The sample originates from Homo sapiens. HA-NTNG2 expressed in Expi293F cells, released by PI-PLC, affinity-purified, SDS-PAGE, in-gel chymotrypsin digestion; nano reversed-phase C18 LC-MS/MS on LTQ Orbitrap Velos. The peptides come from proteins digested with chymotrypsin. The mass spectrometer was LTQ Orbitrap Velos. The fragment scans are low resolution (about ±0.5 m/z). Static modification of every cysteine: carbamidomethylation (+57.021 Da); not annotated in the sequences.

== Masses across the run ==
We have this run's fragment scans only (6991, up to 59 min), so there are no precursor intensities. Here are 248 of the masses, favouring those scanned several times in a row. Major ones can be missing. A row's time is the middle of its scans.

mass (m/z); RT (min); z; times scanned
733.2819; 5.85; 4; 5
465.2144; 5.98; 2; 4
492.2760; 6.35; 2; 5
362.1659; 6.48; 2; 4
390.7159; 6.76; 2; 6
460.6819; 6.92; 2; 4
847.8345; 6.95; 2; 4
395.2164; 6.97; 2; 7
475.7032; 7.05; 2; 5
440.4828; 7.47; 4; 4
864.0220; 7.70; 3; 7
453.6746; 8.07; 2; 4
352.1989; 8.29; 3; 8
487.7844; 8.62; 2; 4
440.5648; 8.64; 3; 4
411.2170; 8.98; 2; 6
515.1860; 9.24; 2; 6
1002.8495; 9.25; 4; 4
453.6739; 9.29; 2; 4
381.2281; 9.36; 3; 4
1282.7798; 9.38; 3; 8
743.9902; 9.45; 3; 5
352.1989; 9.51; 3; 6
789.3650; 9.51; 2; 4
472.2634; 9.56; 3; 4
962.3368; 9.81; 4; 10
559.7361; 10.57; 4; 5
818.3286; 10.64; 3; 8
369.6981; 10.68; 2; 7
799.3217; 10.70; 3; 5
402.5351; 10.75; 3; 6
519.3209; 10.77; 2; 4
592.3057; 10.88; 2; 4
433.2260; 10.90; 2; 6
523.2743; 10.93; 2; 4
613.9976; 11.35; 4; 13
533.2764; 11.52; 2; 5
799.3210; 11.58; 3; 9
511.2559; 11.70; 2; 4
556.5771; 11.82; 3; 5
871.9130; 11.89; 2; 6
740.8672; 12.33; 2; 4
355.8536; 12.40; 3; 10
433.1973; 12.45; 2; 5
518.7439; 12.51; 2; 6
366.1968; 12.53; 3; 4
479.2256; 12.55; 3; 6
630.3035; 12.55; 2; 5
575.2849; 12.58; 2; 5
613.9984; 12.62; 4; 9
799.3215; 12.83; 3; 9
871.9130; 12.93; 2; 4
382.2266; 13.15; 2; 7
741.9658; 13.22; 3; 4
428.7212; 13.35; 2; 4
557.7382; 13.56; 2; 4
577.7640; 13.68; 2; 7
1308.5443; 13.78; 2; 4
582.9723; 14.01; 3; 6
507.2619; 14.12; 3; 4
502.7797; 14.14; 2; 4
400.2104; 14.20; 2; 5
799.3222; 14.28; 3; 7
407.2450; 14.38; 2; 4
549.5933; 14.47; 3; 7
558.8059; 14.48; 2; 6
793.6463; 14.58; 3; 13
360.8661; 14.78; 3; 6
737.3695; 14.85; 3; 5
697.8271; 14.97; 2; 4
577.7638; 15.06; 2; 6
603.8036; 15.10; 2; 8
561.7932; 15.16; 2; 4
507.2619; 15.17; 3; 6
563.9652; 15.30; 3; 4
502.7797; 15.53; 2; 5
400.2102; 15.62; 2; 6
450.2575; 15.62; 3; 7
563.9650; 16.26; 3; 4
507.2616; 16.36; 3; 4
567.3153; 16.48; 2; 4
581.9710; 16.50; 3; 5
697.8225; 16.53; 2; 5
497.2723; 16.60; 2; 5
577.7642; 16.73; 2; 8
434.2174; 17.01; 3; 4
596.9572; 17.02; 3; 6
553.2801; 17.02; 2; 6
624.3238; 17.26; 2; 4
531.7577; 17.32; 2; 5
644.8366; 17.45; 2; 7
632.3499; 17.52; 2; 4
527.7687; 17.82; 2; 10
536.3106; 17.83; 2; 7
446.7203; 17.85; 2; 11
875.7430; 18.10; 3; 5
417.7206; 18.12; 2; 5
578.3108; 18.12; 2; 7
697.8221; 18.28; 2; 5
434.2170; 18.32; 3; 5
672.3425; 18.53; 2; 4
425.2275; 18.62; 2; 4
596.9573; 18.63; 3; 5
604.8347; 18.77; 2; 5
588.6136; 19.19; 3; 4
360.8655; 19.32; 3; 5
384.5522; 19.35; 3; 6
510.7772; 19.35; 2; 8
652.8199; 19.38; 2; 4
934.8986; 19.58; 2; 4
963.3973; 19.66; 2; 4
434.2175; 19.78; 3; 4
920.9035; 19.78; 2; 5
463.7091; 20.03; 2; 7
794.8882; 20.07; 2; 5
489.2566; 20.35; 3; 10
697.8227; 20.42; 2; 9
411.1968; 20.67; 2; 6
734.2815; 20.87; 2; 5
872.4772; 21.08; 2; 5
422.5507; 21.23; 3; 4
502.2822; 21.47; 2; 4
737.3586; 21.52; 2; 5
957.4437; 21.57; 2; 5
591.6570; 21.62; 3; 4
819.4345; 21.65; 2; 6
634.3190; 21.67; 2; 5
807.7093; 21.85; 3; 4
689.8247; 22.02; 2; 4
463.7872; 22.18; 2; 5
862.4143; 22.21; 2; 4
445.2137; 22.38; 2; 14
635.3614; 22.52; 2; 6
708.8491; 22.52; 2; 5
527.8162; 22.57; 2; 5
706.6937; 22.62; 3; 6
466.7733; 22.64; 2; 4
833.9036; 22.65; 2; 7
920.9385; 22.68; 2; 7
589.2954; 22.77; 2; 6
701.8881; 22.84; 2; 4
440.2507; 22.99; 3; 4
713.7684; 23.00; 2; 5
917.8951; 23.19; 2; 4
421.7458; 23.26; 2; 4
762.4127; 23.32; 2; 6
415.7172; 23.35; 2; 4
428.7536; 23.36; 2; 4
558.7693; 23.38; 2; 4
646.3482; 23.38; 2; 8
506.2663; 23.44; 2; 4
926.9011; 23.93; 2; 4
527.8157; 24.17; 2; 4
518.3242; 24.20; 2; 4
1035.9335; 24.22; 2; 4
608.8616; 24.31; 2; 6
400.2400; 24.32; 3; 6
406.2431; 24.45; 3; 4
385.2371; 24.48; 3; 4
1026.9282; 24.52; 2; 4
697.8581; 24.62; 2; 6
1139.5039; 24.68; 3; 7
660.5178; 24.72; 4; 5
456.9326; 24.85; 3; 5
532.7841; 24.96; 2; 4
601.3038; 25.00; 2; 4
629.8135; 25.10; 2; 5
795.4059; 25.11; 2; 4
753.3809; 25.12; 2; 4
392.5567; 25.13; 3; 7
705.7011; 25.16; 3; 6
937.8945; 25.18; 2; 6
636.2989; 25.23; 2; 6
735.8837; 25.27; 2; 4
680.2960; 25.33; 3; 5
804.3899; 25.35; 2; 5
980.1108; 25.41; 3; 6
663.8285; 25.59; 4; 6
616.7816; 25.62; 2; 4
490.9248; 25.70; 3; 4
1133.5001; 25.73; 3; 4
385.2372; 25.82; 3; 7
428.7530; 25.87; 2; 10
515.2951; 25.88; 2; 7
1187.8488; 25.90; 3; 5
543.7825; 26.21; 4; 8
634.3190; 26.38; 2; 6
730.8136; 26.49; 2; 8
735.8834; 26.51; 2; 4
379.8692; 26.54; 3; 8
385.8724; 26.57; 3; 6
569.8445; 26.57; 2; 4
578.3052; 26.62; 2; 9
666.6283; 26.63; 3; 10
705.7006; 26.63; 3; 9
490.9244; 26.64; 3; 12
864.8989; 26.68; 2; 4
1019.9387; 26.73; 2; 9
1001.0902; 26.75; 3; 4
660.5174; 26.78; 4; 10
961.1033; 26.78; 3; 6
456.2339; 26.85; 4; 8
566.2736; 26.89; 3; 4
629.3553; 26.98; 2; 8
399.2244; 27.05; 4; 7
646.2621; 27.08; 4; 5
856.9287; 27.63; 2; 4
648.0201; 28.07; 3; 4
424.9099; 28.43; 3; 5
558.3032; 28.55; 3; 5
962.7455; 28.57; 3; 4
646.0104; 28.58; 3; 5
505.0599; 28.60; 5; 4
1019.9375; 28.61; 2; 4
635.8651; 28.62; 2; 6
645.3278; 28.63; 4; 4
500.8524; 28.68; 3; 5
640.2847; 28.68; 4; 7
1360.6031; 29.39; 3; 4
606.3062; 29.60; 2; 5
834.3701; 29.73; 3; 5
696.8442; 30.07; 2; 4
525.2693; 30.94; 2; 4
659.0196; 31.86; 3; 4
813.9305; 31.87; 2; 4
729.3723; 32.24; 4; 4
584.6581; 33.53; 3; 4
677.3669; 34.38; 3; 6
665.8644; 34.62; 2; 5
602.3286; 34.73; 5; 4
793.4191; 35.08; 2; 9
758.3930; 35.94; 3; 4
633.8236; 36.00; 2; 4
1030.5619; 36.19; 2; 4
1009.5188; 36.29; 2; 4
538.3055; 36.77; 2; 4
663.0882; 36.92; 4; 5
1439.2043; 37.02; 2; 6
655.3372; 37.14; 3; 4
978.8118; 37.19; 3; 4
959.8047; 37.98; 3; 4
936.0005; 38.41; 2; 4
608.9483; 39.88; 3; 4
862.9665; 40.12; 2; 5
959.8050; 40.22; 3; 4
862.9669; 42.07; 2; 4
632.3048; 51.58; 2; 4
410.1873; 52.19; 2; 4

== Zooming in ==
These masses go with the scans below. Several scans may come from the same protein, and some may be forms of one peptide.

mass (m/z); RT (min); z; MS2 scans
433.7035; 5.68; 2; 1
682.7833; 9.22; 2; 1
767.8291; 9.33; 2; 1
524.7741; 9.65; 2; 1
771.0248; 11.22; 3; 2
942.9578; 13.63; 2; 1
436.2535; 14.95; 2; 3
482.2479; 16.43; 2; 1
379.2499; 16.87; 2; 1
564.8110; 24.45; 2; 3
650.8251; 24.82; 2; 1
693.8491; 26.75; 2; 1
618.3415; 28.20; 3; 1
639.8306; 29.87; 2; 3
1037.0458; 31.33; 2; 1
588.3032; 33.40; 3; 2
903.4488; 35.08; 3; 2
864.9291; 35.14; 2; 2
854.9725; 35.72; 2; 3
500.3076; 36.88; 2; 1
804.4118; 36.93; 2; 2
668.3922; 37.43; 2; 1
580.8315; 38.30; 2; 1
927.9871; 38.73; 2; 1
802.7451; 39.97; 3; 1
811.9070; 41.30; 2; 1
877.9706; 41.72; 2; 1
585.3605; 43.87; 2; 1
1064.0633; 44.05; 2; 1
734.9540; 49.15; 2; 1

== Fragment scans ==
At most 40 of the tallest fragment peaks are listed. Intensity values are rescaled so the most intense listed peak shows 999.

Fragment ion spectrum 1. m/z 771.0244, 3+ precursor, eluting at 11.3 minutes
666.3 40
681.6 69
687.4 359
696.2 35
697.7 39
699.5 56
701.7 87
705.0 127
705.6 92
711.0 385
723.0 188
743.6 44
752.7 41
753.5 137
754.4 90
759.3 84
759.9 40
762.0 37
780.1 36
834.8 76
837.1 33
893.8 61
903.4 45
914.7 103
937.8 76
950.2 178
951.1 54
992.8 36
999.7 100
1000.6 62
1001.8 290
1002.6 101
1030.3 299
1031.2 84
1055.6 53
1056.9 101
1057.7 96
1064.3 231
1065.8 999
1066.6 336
Best match: LAEVACGDDRKQTIDNSQGAY - almost certain, 99%
From: 14-3-3 protein theta (YWHAQ, P27348)
Interpreted peaks: {"b19^3+": 687.4, "b20^3+": 711.0, "b13^2+": 723.0, "b15^2+": 837.1, "y16^2+": 914.7, "y17^2+": 950.2, "y18^2+": 999.7, "b18^2+": 1001.8, "b19^2+": 1030.3, "y19^2+": 1064.3, "b20^2+": 1065.8}

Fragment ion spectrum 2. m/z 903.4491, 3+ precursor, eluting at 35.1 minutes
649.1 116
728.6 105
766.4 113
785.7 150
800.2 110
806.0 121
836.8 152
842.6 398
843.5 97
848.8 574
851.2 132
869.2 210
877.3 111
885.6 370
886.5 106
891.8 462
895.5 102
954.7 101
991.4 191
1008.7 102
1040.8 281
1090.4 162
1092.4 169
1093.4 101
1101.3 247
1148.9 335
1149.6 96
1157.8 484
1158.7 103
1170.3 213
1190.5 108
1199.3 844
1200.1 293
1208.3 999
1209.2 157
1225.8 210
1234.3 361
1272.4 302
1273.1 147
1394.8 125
Best match: QIQCVVEDDKVGTDLLEEEITKF - almost certain, 99%
From: Elongation factor 1-delta (EEF1D, P29692)
Interpreted peaks: {"b11-H2O^2+": 649.1, "y6": 766.4, "b22^3+": 848.8, "b15^2+": 851.2, "y15^2+": 869.2, "y7": 895.5, "y17^2+ or y8-NH3": 991.4, "y8": 1008.7, "y18^2+": 1040.8, "y19^2+": 1090.4, "b19^2+": 1101.3, "b20^2+": 1157.8, "y20^2+": 1170.3, "b21-H2O^2+": 1199.3, "b21^2+": 1208.3, "y21^2+": 1234.3, "b22^2+": 1272.4, "y12": 1394.8}

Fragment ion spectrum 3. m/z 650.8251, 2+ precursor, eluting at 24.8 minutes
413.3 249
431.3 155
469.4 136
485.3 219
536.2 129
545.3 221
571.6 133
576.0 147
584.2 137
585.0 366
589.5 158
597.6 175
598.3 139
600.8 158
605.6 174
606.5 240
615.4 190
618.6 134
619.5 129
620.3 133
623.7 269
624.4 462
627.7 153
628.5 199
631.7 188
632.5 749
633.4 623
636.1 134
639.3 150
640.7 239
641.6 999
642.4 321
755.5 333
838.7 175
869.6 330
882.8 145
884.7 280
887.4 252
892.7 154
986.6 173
Best match: EAIVDGGINPDSL at M+1 - almost certain, 99%
From: Fatty acid synthase (FASN, P49327)
Interpreted peaks: {"b4": 413.3, "y4": 431.3, "y5": 545.3, "b7-H2O": 624.4, "precursor-H2O^2+": 641.6, "b8": 755.5, "b9": 869.6, "y9": 887.4, "y10": 986.6}

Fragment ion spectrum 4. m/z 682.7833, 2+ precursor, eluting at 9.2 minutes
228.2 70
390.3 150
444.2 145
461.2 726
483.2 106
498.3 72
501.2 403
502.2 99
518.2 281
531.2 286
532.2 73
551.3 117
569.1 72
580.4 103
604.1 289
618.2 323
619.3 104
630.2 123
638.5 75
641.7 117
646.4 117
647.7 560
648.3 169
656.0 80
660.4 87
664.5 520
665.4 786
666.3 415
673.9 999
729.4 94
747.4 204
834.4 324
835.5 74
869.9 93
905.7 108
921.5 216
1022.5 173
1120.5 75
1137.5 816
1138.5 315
Best match: NIDTSSESPDHY - almost certain, 99%
From: Fatty acid synthase (FASN, P49327)
Interpreted peaks: {"b2": 228.2, "b4": 444.2, "y8^2+": 461.2, "y4 or b5": 531.2, "y10^2+": 569.1, "y5 or b6": 618.2, "precursor-H2O^2+": 673.9, "b7-H2O or y6-H2O": 729.4, "b7 or y6": 747.4, "y7": 834.4, "y7 isotope": 835.5, "y8": 921.5, "y9": 1022.5, "y10-NH3": 1120.5, "y10": 1137.5, "y10 isotope": 1138.5}

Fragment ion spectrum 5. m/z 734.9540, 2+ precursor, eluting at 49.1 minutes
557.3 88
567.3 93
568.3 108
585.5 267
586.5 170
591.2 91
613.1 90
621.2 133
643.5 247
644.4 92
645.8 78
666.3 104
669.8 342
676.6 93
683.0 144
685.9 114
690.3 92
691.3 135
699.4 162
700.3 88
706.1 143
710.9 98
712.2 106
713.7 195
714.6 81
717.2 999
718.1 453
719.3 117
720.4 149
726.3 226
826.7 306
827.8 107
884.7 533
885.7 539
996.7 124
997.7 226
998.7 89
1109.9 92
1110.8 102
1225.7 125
Best match: VSLTAIQIGLIDLL - almost certain, 99%
From: Fatty acid synthase (FASN, P49327)
Interpreted peaks: {"b6": 585.5, "y5": 586.5, "y6": 643.5, "y6 isotope": 644.4, "b7": 713.7, "b7 isotope": 714.6, "precursor-H2O^2+": 726.3, "b8": 826.7, "b8 isotope": 827.8, "y8": 884.7, "b10": 996.7, "y9": 997.7, "y9 isotope": 998.7, "b11": 1109.9}

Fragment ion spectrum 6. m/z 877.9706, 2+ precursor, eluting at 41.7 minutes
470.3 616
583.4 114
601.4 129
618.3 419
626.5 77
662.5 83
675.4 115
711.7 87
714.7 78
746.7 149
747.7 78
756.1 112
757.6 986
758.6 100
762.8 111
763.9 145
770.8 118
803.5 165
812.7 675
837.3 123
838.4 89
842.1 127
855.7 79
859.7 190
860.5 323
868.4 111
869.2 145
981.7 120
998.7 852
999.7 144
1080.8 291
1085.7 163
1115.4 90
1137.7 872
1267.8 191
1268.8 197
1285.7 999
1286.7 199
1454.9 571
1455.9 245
Best match: DNAPGYGPIISSLPQLL - highly likely, 90%
From: Cleavage and polyadenylation specificity factor subunit 5 (NUDT21, O43809)
Interpreted peaks: {"y4": 470.3, "y5": 583.4, "b6-NH3": 601.4, "b6": 618.3, "b7": 675.4, "y7": 757.6, "y7 isotope": 758.6, "b9-NH3": 868.4, "precursor-H2O^2+": 869.2, "b10": 998.7, "b10 isotope": 999.7, "y10": 1080.8, "b11": 1085.7, "y11": 1137.7, "b13-H2O": 1267.8, "b13-NH3": 1268.8, "b13": 1285.7, "b13 isotope": 1286.7, "y14": 1454.9, "y14 isotope": 1455.9}

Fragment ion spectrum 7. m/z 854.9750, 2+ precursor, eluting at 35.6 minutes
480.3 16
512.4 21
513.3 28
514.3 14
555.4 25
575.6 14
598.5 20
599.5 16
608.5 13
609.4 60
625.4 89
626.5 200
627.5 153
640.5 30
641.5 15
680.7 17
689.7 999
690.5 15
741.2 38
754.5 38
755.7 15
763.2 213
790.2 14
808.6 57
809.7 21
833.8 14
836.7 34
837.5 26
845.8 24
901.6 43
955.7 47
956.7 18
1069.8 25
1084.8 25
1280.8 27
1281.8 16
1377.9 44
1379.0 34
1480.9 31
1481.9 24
Best match: ALFPPVEFPAPRGTPL - almost certain, 99%
From: Fatty acid synthase (FASN, P49327)
Interpreted peaks: {"b6": 625.4, "y6": 640.5, "y6 isotope": 641.5, "y13^2+": 689.7, "b14^2+": 741.2, "b7": 754.5, "b7 isotope": 755.7, "y14^2+": 763.2, "y8": 808.6, "y8 isotope": 809.7, "b8": 901.6, "y9": 955.7, "y9 isotope": 956.7, "b10": 1069.8, "y10": 1084.8, "y12": 1280.8, "y12 isotope": 1281.8, "y13": 1377.9, "y13 isotope": 1379.0, "b14": 1480.9, "b14 isotope": 1481.9}

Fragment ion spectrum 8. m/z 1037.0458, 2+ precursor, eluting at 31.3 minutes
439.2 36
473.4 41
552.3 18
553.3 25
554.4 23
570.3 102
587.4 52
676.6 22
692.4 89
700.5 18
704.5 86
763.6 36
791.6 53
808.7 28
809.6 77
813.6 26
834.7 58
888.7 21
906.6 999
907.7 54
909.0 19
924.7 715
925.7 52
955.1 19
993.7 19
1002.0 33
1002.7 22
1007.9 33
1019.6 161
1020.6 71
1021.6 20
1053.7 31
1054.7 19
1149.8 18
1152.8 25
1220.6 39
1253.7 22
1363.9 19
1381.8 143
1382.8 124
Best match: LQQADVVVAEVTQPSLGVGY - highly likely, 90%
From: 5-hydroxymethyl-dUMP N-hydrolase (DNPH1, O43598)
Interpreted peaks: {"y7": 692.4, "b9-H2O": 906.6, "b9": 924.7, "b9 isotope": 925.7, "y10-H2O": 1002.7, "b10": 1053.7, "b10 isotope": 1054.7, "b11": 1152.8, "y12": 1220.6, "b12": 1253.7, "b13-H2O": 1363.9, "b13": 1381.8, "b13 isotope": 1382.8}

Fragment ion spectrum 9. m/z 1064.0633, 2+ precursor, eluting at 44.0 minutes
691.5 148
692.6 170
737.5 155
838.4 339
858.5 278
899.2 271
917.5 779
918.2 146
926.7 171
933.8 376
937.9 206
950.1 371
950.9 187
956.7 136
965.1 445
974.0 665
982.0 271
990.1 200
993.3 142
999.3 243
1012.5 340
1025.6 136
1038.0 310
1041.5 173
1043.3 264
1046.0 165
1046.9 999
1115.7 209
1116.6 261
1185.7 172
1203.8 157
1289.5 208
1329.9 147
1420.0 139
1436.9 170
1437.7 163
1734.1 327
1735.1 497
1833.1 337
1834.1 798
Best match: SASGTIITEALASSFPTVVIY - about even, 40%; alternatively none of these - about even, 60%
From: GPN-loop GTPase 1 (GPN1, Q9HCN4), if the peptide is right
Interpreted peaks: {"y6": 691.5, "y7": 838.4, "y9": 1012.5, "b12": 1115.7, "b14": 1289.5, "b15": 1436.9, "b18": 1734.1, "b19": 1833.1}

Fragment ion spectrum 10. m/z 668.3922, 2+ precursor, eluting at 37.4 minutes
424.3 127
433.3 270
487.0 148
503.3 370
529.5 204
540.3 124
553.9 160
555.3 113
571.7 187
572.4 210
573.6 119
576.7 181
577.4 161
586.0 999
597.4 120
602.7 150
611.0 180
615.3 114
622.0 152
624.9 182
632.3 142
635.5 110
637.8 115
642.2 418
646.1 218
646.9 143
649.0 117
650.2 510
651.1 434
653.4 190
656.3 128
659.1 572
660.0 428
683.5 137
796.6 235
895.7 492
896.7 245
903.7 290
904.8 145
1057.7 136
Best match: IGNGVVIHLPGLF - almost certain, 99%
From: Adenylosuccinate synthetase isozyme 2 (ADSS2, P30520) (or a close relative)
Interpreted peaks: {"b5-NH3": 424.3, "y4": 433.3, "b6": 540.3, "b12^2+": 586.0, "b7-H2O": 635.5, "b7": 653.4, "precursor-H2O^2+": 659.1, "y6": 683.5, "y7": 796.6, "y8": 895.7, "y8 isotope": 896.7, "b9": 903.7, "b9 isotope": 904.8, "b11": 1057.7}

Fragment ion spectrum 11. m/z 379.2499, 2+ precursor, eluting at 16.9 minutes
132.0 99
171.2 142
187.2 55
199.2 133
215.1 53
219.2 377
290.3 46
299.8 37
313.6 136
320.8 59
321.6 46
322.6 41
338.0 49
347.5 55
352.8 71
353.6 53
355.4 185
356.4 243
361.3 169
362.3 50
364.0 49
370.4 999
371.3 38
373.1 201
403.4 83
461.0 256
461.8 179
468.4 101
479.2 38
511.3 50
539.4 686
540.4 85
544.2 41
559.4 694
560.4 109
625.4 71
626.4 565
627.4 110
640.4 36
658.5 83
Best match: VVRIASL - almost certain, 99%
From: Elongation factor 1-delta (EEF1D, P29692) (or a close relative)
Interpreted peaks: {"a2": 171.2, "b2": 199.2, "y2": 219.2, "y3": 290.3, "b3": 355.4, "precursor-H2O^2+": 370.4, "y4": 403.4, "b4": 468.4, "b5": 539.4, "b5 isotope": 540.4, "y5": 559.4, "y5 isotope": 560.4, "b6": 626.4, "b6 isotope": 627.4, "y6-H2O": 640.4, "y6": 658.5}

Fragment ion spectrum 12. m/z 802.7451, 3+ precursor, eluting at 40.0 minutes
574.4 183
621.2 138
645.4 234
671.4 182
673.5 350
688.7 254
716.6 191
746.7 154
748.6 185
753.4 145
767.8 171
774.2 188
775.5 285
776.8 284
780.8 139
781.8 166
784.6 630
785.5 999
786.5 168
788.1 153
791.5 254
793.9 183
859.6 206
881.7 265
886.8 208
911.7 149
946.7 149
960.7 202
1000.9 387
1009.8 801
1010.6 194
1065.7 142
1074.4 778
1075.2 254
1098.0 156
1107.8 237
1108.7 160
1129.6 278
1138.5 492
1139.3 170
Best match: NSKDTVTISGPQAPVFEFVEQL - almost certain, 99%
From: Fatty acid synthase (FASN, P49327)
Interpreted peaks: {"b6": 645.4, "b15^2+": 748.6, "b8": 859.6, "b17^2+": 886.8, "y7": 911.7, "b9": 946.7, "b19-H2O^2+": 1000.9, "b19^2+": 1009.8, "b20^2+": 1074.4, "y9": 1107.8, "y9 isotope": 1108.7, "b21^2+": 1138.5}

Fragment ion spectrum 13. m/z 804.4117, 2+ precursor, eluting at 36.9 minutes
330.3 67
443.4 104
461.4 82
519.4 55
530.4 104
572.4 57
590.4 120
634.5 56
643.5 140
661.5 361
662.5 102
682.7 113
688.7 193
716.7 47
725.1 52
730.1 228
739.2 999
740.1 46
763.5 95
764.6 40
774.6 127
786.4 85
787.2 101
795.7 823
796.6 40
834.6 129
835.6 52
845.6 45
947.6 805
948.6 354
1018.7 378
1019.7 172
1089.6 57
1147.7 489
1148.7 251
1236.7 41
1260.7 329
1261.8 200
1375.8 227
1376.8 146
Best match: AKTAFDEAIAELDTL - almost certain, 99%
From: 14-3-3 protein theta (YWHAQ, P27348) (or a close relative)
Interpreted peaks: {"y3-H2O": 330.3, "y4-H2O": 443.4, "y4": 461.4, "b5": 519.4, "y5-H2O": 572.4, "y5": 590.4, "b6": 634.5, "y6-H2O": 643.5, "y6": 661.5, "y6 isotope": 662.5, "b13^2+": 688.7, "b14-H2O^2+": 730.1, "b14^2+": 739.2, "b7": 763.5, "b7 isotope": 764.6, "y7": 774.6, "precursor-H2O^2+": 795.7, "b8": 834.6, "b8 isotope": 835.6, "y8": 845.6, "b9": 947.6, "b9 isotope": 948.6, "b10": 1018.7, "b10 isotope": 1019.7, "y10": 1089.6, "b11": 1147.7, "b11 isotope": 1148.7, "y11": 1236.7, "b12": 1260.7, "b12 isotope": 1261.8, "b13": 1375.8, "b13 isotope": 1376.8}

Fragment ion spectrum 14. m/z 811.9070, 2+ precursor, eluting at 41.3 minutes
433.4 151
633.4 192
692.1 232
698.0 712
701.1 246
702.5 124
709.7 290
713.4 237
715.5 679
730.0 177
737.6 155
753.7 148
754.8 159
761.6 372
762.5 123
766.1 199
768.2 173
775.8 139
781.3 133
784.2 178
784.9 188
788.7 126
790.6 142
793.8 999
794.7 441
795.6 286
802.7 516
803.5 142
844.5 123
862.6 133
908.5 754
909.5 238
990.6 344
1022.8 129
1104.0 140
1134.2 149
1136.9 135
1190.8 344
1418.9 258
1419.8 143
Best match: GINTTDIFQTVDLW - highly likely, 90%
From: Transgelin-2 (TAGLN2, P37802)
Interpreted peaks: {"y3": 433.4, "y5": 633.4, "b7": 715.5, "y6": 761.6, "y6 isotope": 762.5, "precursor-H2O^2+": 802.7, "b8-H2O": 844.5, "b8": 862.6, "y7": 908.5, "y7 isotope": 909.5, "b9": 990.6, "y9": 1136.9, "b11": 1190.8, "b13": 1418.9, "b13 isotope": 1419.8}

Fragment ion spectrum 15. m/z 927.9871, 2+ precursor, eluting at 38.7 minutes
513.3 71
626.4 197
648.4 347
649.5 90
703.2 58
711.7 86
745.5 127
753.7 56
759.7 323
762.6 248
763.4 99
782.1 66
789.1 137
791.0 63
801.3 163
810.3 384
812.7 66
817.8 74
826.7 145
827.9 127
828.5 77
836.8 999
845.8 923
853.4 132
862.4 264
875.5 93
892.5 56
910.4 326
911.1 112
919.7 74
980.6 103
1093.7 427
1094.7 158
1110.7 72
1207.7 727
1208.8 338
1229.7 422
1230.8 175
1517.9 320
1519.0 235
Best match: DFHLLPSGIINPNVTAF - almost certain, 99%
From: Adenylosuccinate synthetase isozyme 2 (ADSS2, P30520)
Interpreted peaks: {"b4": 513.3, "b5": 626.4, "y6": 648.4, "y6 isotope": 649.5, "b14^2+": 759.7, "y7": 762.6, "y7 isotope": 763.4, "b15^2+": 810.3, "b16^2+": 845.8, "y8": 875.5, "b9": 980.6, "b10": 1093.7, "b10 isotope": 1094.7, "b11": 1207.7, "b11 isotope": 1208.8, "y12": 1229.7, "y12 isotope": 1230.8, "b14": 1517.9, "b14 isotope": 1519.0}

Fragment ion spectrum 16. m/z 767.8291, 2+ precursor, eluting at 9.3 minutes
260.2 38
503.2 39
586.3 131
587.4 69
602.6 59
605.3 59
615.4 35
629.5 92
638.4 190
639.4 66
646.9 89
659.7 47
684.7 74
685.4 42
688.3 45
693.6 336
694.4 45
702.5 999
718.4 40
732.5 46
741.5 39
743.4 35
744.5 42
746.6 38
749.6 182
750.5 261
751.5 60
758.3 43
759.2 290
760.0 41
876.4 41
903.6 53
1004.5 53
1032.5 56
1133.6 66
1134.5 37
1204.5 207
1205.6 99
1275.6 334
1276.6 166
Best match: GSDNEEEDKEAAQL - almost certain, 99%
From: Elongation factor 1-delta (EEF1D, P29692)
Interpreted peaks: {"b5": 503.2, "b6-NH3": 615.4, "y11-H2O^2+ or b12-H2O^2+": 629.5, "y11^2+ or b12^2+": 638.4, "y6": 659.7, "b13-H2O^2+": 693.6, "b13^2+": 702.5, "b7-H2O": 743.4, "b7-NH3": 744.5, "precursor-H2O^2+": 759.2, "b8": 876.4, "y8": 903.6, "b9": 1004.5, "y9": 1032.5, "b10": 1133.6, "b10 isotope": 1134.5, "b11": 1204.5, "b11 isotope": 1205.6, "y11 or b12": 1275.6}

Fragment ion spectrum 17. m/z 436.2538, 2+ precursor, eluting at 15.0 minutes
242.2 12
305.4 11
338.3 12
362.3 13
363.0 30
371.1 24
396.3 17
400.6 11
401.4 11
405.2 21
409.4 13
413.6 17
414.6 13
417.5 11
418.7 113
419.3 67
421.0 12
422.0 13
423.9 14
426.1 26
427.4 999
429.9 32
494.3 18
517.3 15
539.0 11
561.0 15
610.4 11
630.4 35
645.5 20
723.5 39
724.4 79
Best match: no confident match

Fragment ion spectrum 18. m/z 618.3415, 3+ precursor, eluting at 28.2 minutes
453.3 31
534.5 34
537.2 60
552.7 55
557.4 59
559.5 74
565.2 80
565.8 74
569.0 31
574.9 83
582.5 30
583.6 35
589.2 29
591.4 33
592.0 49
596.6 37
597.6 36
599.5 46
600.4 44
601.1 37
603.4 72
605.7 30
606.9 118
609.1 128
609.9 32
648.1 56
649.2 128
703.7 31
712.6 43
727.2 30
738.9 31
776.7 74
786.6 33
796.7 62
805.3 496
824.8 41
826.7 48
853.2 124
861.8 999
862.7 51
Best match: IKNSNPALNDNLEKGLL - almost certain, 99%
From: Chloride intracellular channel protein 1 (CLIC1, O00299)
Interpreted peaks: {"b5": 557.4, "y10^2+": 565.2, "b16^3+ or y16-H2O^3+": 574.9, "y12^2+": 649.2, "b15^2+": 805.3, "b16^2+": 861.8}

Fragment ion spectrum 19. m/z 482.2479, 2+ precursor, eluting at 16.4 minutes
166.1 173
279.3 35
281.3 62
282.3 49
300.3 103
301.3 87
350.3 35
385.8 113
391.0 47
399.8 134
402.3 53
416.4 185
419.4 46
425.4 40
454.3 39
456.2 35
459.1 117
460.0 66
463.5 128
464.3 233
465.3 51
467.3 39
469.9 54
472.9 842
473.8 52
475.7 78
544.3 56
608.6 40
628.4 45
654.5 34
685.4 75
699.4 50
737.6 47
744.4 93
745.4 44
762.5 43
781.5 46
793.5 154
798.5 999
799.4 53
Best match: AVARDDGLF - almost certain, 99%
From: Transgelin-2 (TAGLN2, P37802)
Interpreted peaks: {"y1": 166.1, "y2": 279.3, "b8^2+": 399.8, "precursor-H2O^2+": 472.9, "b6": 628.4, "b7": 685.4, "b8-NH3": 781.5, "y7": 793.5, "b8": 798.5, "b8 isotope": 799.4}

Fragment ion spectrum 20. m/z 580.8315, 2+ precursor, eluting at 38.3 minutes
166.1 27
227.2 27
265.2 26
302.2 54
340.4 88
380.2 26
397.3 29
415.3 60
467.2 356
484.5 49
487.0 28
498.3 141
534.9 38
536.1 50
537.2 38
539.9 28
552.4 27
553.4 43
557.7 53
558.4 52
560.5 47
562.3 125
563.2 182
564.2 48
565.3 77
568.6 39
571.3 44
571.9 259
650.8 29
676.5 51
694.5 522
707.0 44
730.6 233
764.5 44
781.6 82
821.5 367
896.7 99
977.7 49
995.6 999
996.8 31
Best match: LLLGPSISDVF - almost certain, 99%
From: Neutral alpha-glucosidase AB (GANAB, Q14697)
Interpreted peaks: {"y1": 166.1, "b2": 227.2, "y2": 265.2, "b3": 340.4, "y3": 380.2, "b4": 397.3, "y4": 467.2, "a6": 553.4, "precursor-H2O^2+": 571.9, "b7-H2O": 676.5, "b7": 694.5, "y7": 764.5, "b8": 781.6, "y8": 821.5, "b9": 896.7, "b10-H2O": 977.7, "b10": 995.6, "b10 isotope": 996.8}

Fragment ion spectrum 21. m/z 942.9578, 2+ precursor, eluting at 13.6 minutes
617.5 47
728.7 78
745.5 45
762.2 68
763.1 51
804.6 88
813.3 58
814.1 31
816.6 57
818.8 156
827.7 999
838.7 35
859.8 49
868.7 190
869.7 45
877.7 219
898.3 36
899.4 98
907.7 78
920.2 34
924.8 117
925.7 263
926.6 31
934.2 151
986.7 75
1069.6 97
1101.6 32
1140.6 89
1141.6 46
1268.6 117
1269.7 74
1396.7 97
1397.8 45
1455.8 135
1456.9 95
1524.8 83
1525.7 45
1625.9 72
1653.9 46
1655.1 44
Best match: ACPTPKEDGLAQQQTQL - almost certain, 99%
From: Fatty acid synthase (FASN, P49327)
Interpreted peaks: {"y5": 617.5, "y13^2+": 728.7, "y6": 745.5, "y7": 816.6, "y15^2+": 827.7, "b16^2+": 877.7, "b8": 899.4, "y16^2+": 907.7, "precursor-H2O^2+": 934.2, "y9": 986.7, "b10": 1069.6, "y10": 1101.6, "b11": 1140.6, "b11 isotope": 1141.6, "b12": 1268.6, "b12 isotope": 1269.7, "b13": 1396.7, "b13 isotope": 1397.8, "y13": 1455.8, "y13 isotope": 1456.9, "b14": 1524.8, "b14 isotope": 1525.7, "b15": 1625.9, "y15": 1653.9, "y15 isotope": 1655.1}

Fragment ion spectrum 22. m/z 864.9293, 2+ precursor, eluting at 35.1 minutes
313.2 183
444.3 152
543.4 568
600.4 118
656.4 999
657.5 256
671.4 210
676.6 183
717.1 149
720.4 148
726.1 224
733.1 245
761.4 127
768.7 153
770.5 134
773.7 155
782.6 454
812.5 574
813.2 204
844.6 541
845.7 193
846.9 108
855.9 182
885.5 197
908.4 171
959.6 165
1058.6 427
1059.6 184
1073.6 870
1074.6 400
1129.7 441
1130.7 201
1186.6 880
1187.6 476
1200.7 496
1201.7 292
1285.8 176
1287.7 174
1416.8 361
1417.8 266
Best match: TDKVVIGMDVAASEFF - almost certain, 99%
From: Alpha-enolase (ENO1, P06733)
Interpreted peaks: {"y2": 313.2, "b4": 444.3, "b5": 543.4, "y5": 600.4, "b6": 656.4, "b6 isotope": 657.5, "y6": 671.4, "y7": 770.5, "b15^2+": 782.6, "b8": 844.6, "b8 isotope": 845.7, "precursor-H2O^2+": 855.9, "y8": 885.5, "b9": 959.6, "b10": 1058.6, "b10 isotope": 1059.6, "y10": 1073.6, "y10 isotope": 1074.6, "b11": 1129.7, "b11 isotope": 1130.7, "y11": 1186.6, "y11 isotope": 1187.6, "b12": 1200.7, "b12 isotope": 1201.7, "y12": 1285.8, "b13": 1287.7, "b14": 1416.8, "b14 isotope": 1417.8}

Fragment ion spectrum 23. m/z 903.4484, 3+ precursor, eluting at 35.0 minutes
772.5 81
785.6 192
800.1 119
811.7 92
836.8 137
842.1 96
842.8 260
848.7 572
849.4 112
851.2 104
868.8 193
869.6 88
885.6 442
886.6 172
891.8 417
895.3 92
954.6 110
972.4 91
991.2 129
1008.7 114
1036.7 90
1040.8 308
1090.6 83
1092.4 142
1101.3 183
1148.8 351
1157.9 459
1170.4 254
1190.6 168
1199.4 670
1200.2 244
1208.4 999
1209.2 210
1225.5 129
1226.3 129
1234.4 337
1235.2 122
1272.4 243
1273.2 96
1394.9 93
Same precursor as scan 2 and at about the same time. The peaks in common include scan 2's b21^2+, b22^2+, b22^3+, y7, y8, y18^2+, y20^2+ and y21^2+.
Best match: QIQCVVEDDKVGTDLLEEEITKF - almost certain, 99%
From: Elongation factor 1-delta (EEF1D, P29692)
Interpreted peaks: {"y14^2+": 811.7, "b15-H2O^2+": 842.1, "b22^3+": 848.7, "b15^2+": 851.2, "y7": 895.3, "b8": 972.4, "y17^2+": 991.2, "y8": 1008.7, "b18^2+": 1036.7, "y18^2+": 1040.8, "b19^2+": 1101.3, "b20-H2O^2+": 1148.8, "b20^2+": 1157.9, "y20^2+": 1170.4, "b21-H2O^2+": 1199.4, "b21^2+": 1208.4, "y21^2+": 1234.4, "b22^2+": 1272.4}

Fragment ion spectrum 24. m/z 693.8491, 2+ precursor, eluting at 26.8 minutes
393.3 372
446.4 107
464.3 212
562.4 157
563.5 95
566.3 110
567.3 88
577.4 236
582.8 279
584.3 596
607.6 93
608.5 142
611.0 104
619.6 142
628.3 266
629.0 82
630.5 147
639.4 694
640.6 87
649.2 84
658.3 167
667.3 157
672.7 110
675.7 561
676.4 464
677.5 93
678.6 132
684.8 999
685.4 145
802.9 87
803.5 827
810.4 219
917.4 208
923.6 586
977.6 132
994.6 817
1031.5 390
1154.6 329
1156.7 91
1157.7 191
Best match: EILNNPELACTL - almost certain, 99%
From: 14-3-3 protein theta (YWHAQ, P27348)
Interpreted peaks: {"y3": 393.3, "y4": 464.3, "b5-H2O": 566.3, "y5": 577.4, "b5": 584.3, "precursor-H2O^2+": 684.8, "y7": 803.5, "b7": 810.4, "y8": 917.4, "b8": 923.6, "b9-NH3": 977.6, "b9": 994.6, "y9": 1031.5, "b10": 1154.6}

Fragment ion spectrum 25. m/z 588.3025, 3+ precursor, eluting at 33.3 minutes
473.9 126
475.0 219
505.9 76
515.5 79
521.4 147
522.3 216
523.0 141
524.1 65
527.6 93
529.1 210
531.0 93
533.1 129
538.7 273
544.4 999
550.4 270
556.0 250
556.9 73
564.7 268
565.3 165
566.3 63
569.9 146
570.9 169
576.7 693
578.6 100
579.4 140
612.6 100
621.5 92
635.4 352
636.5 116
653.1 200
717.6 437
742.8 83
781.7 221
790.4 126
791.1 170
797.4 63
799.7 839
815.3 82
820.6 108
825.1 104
Best match: GGSQEDQIKNAIDKLF - almost certain, 99%
From: Transaldolase (TALDO1, P37837)
Interpreted peaks: {"y8^2+": 475.0, "y4": 522.3, "b11^2+": 564.7, "b12^2+": 621.5, "y5": 635.4, "y5 isotope": 636.5, "y11^2+": 653.1, "y12^2+": 717.6, "b14^2+": 742.8, "y13^2+": 781.7, "b8-H2O": 797.4, "b15^2+": 799.7, "b8": 815.3, "y7": 820.6, "y14^2+": 825.1}

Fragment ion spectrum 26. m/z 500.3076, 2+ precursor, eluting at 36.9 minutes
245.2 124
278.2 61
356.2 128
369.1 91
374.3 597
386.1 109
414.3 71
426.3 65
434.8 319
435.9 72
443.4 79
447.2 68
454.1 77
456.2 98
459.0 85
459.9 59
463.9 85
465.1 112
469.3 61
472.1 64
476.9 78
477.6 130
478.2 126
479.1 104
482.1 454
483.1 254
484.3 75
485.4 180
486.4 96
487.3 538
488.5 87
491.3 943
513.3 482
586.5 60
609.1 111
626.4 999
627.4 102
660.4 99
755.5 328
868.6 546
Best match: LVSNVIELL - about even, 60%; alternatively SVGVAVLELL - less likely, 35%
From: 26S proteasome regulatory subunit 6A (PSMC3, P17980), if the peptide is right
Interpreted peaks, assuming the first: {"y2": 245.2, "y3-H2O": 356.2, "y3": 374.3, "b4": 414.3, "y4-H2O": 469.3, "a5": 485.4, "y4": 487.3, "y4 isotope": 488.5, "precursor-H2O^2+": 491.3, "b5": 513.3, "y5": 586.5, "b6": 626.4, "b6 isotope": 627.4, "b7": 755.5, "b8": 868.6}

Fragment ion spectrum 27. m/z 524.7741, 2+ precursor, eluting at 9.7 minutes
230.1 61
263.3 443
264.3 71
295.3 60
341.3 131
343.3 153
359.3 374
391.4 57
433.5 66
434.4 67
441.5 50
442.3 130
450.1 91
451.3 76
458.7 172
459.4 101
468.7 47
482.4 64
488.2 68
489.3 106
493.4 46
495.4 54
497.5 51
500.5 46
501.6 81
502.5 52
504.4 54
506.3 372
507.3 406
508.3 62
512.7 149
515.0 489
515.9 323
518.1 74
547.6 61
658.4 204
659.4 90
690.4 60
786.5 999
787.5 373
Best match: RSDEAVKPF - almost certain, 99%
From: Fatty acid synthase (FASN, P49327)
Interpreted peaks: {"y2": 263.3, "b3-H2O": 341.3, "b3": 359.3, "y3": 391.4, "b8^2+": 442.3, "b4": 488.2, "b6": 658.4, "b6 isotope": 659.4, "y6": 690.4, "b7": 786.5, "b7 isotope": 787.5}

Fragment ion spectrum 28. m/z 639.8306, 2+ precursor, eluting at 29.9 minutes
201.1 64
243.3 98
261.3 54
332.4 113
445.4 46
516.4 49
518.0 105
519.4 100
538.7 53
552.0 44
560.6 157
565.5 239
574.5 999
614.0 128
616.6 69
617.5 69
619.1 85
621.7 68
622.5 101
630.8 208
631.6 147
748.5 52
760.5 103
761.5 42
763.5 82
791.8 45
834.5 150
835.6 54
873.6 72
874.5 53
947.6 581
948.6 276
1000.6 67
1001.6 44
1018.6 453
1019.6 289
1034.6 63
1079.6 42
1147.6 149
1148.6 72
Against scan 13, the neutral mass is about 329.16 Da lighter. Shared peaks include that scan's b5, b7, b8, b9, b10 and b11. Shifted by that mass, divided by the ion's charge: that scan's b14^2+ to 574.5 (b11^2+ here), y5 to 261.3 (y2 here), y6 to 332.4 (y3 here), y7 to 445.4 (y4 here), y8 to 516.4 (y5 here).
Best match: AKTAFDEAIAEL - almost certain, 99%
From: 14-3-3 protein theta (YWHAQ, P27348) (or a close relative)
Interpreted peaks: {"y2-H2O": 243.3, "y2": 261.3, "y3": 332.4, "y4": 445.4, "y5": 516.4, "b5": 519.4, "b11-H2O^2+": 565.5, "b11^2+": 574.5, "precursor-H2O^2+": 630.8, "y7": 760.5, "y7 isotope": 761.5, "b7": 763.5, "b8": 834.5, "b8 isotope": 835.6, "b9": 947.6, "b9 isotope": 948.6, "b10-H2O": 1000.6, "b10": 1018.6, "b10 isotope": 1019.6, "y10": 1079.6, "b11": 1147.6, "b11 isotope": 1148.6}

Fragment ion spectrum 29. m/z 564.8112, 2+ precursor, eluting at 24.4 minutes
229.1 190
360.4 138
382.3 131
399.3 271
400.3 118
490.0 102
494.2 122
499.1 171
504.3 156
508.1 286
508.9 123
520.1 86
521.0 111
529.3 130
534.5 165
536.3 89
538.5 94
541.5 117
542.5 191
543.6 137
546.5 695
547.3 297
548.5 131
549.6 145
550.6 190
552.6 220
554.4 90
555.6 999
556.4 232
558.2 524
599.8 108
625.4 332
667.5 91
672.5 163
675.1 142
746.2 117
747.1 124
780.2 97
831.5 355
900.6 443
Best match: IALPTESSTPL - highly likely, 90%
From: Glia-derived nexin (SERPINE2, P07093)
Interpreted peaks: {"y2": 229.1, "y4-H2O": 399.3, "y5": 504.3, "precursor-H2O^2+": 555.6, "b6": 625.4, "y8": 831.5, "b9": 900.6}

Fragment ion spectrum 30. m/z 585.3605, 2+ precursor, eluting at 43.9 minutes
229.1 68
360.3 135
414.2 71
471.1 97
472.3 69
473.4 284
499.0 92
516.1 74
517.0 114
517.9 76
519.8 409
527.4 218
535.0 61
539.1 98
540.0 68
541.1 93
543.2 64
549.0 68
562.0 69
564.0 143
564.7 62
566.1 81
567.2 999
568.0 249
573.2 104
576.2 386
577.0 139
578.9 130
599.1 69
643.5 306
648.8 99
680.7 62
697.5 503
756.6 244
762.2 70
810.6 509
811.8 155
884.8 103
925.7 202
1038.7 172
Compared with scan 5, this peptide measures about 299.19 Da lighter. Recurring here: that scan's y6 and y8. Shifted by that mass: that scan's b7 to 414.2 (b4 here), b8 to 527.4 (b5 here), b10 to 697.5 (b7 here), b11 to 810.6 (b8 here).
Best match: TAIQIGLIDLL - almost certain, 99%
From: Fatty acid synthase (FASN, P49327)
Interpreted peaks: {"y3": 360.3, "b4": 414.2, "y4": 473.4, "b5": 527.4, "precursor-H2O^2+": 576.2, "y6": 643.5, "b7": 697.5, "y7": 756.6, "b8": 810.6, "b8 isotope": 811.8, "y8": 884.8, "b9": 925.7, "b10": 1038.7}

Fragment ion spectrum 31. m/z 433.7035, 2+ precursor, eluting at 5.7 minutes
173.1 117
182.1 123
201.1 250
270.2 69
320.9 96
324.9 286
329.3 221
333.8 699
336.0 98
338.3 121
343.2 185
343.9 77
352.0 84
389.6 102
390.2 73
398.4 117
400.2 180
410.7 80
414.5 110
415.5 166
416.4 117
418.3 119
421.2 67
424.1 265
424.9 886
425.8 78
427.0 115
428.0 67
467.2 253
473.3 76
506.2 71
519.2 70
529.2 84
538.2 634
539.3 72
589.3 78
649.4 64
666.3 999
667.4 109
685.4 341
Best match: AEQAERY - almost certain, 99%
From: 14-3-3 protein theta (YWHAQ, P27348) (or a close relative)
Interpreted peaks: {"a2": 173.1, "y1": 182.1, "b2": 201.1, "b3": 329.3, "y5^2+": 333.8, "y2": 338.3, "b6^2+": 343.2, "y6^2+": 398.4, "b4": 400.2, "precursor-H2O^2+": 424.9, "y3": 467.2, "b5": 529.2, "y4": 538.2, "y4 isotope": 539.3, "y5-NH3": 649.4, "y5": 666.3, "b6": 685.4}

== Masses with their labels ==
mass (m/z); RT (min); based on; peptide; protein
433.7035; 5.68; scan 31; AEQAERY; YWHAQ (or a close relative)
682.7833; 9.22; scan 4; NIDTSSESPDHY; FASN
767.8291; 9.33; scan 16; GSDNEEEDKEAAQL; EEF1D
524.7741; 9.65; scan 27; RSDEAVKPF; FASN
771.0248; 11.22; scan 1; LAEVACGDDRKQTIDNSQGAY; YWHAQ
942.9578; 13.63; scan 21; ACPTPKEDGLAQQQTQL; FASN
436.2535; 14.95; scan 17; unlabelled; -
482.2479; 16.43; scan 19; AVARDDGLF; TAGLN2
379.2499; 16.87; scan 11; VVRIASL; EEF1D (or a close relative)
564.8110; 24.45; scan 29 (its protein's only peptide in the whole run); IALPTESSTPL; SERPINE2 (rests on one peptide)
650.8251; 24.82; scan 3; EAIVDGGINPDSL at M+1; FASN
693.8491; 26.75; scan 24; EILNNPELACTL; YWHAQ
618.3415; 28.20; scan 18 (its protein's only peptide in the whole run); IKNSNPALNDNLEKGLL; CLIC1 (rests on one peptide)
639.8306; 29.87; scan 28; AKTAFDEAIAEL; YWHAQ (or a close relative)
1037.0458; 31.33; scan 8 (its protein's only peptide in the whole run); LQQADVVVAEVTQPSLGVGY; DNPH1 (rests on one peptide)
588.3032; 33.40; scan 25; GGSQEDQIKNAIDKLF; TALDO1
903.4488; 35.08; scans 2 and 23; QIQCVVEDDKVGTDLLEEEITKF; EEF1D
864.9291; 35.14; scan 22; TDKVVIGMDVAASEFF; ENO1
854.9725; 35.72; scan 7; ALFPPVEFPAPRGTPL; FASN
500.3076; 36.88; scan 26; LVSNVIELL (uncertain); PSMC3, if the peptide is right
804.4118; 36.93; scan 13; AKTAFDEAIAELDTL; YWHAQ (or a close relative)
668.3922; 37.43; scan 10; IGNGVVIHLPGLF; ADSS2 (or a close relative)
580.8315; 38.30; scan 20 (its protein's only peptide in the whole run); LLLGPSISDVF; GANAB (rests on one peptide)
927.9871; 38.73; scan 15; DFHLLPSGIINPNVTAF; ADSS2
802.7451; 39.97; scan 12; NSKDTVTISGPQAPVFEFVEQL; FASN
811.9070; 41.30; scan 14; GINTTDIFQTVDLW; TAGLN2
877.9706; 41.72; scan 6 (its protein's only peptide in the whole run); DNAPGYGPIISSLPQLL; NUDT21 (rests on one peptide)
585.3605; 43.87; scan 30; TAIQIGLIDLL; FASN
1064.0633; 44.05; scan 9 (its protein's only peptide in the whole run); SASGTIITEALASSFPTVVIY (only a guess); GPN1, if the peptide is right (rests on one peptide)
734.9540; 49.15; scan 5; VSLTAIQIGLIDLL; FASN

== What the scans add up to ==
- Scans 1, 13, 24, 28 and 31: 5 peptides of 14-3-3 protein theta (YWHAQ, P27348). These scans cover residues 13-19, 129-149 and 180-206 of its 245 residues. 3 of the peptides could also come from a close relative.
- Scans 2, 11, 16 and 23: 3 peptides of Elongation factor 1-delta (EEF1D, P29692). These scans cover residues 81-87, 161-174 and 244-266 of its 281 residues. 1 of the peptides could also come from a close relative.
- Scans 3, 4, 5, 7, 12, 21, 27 and 30: 8 peptides of Fatty acid synthase (FASN, P49327). These scans cover residues 88-100, 522-530, 554-567, 644-665, 814-829, 863-874 and 2201-2217 of its 2511 residues.
- Scans 10 and 15: 2 peptides of Adenylosuccinate synthetase isozyme 2 (ADSS2, P30520). These scans cover residues 78-107 of its 456 residues. 1 of the peptides could also come from a close relative.
- Scans 14 and 19: 2 peptides of Transgelin-2 (TAGLN2, P37802). These scans cover residues 104-117 and 136-144 of its 199 residues.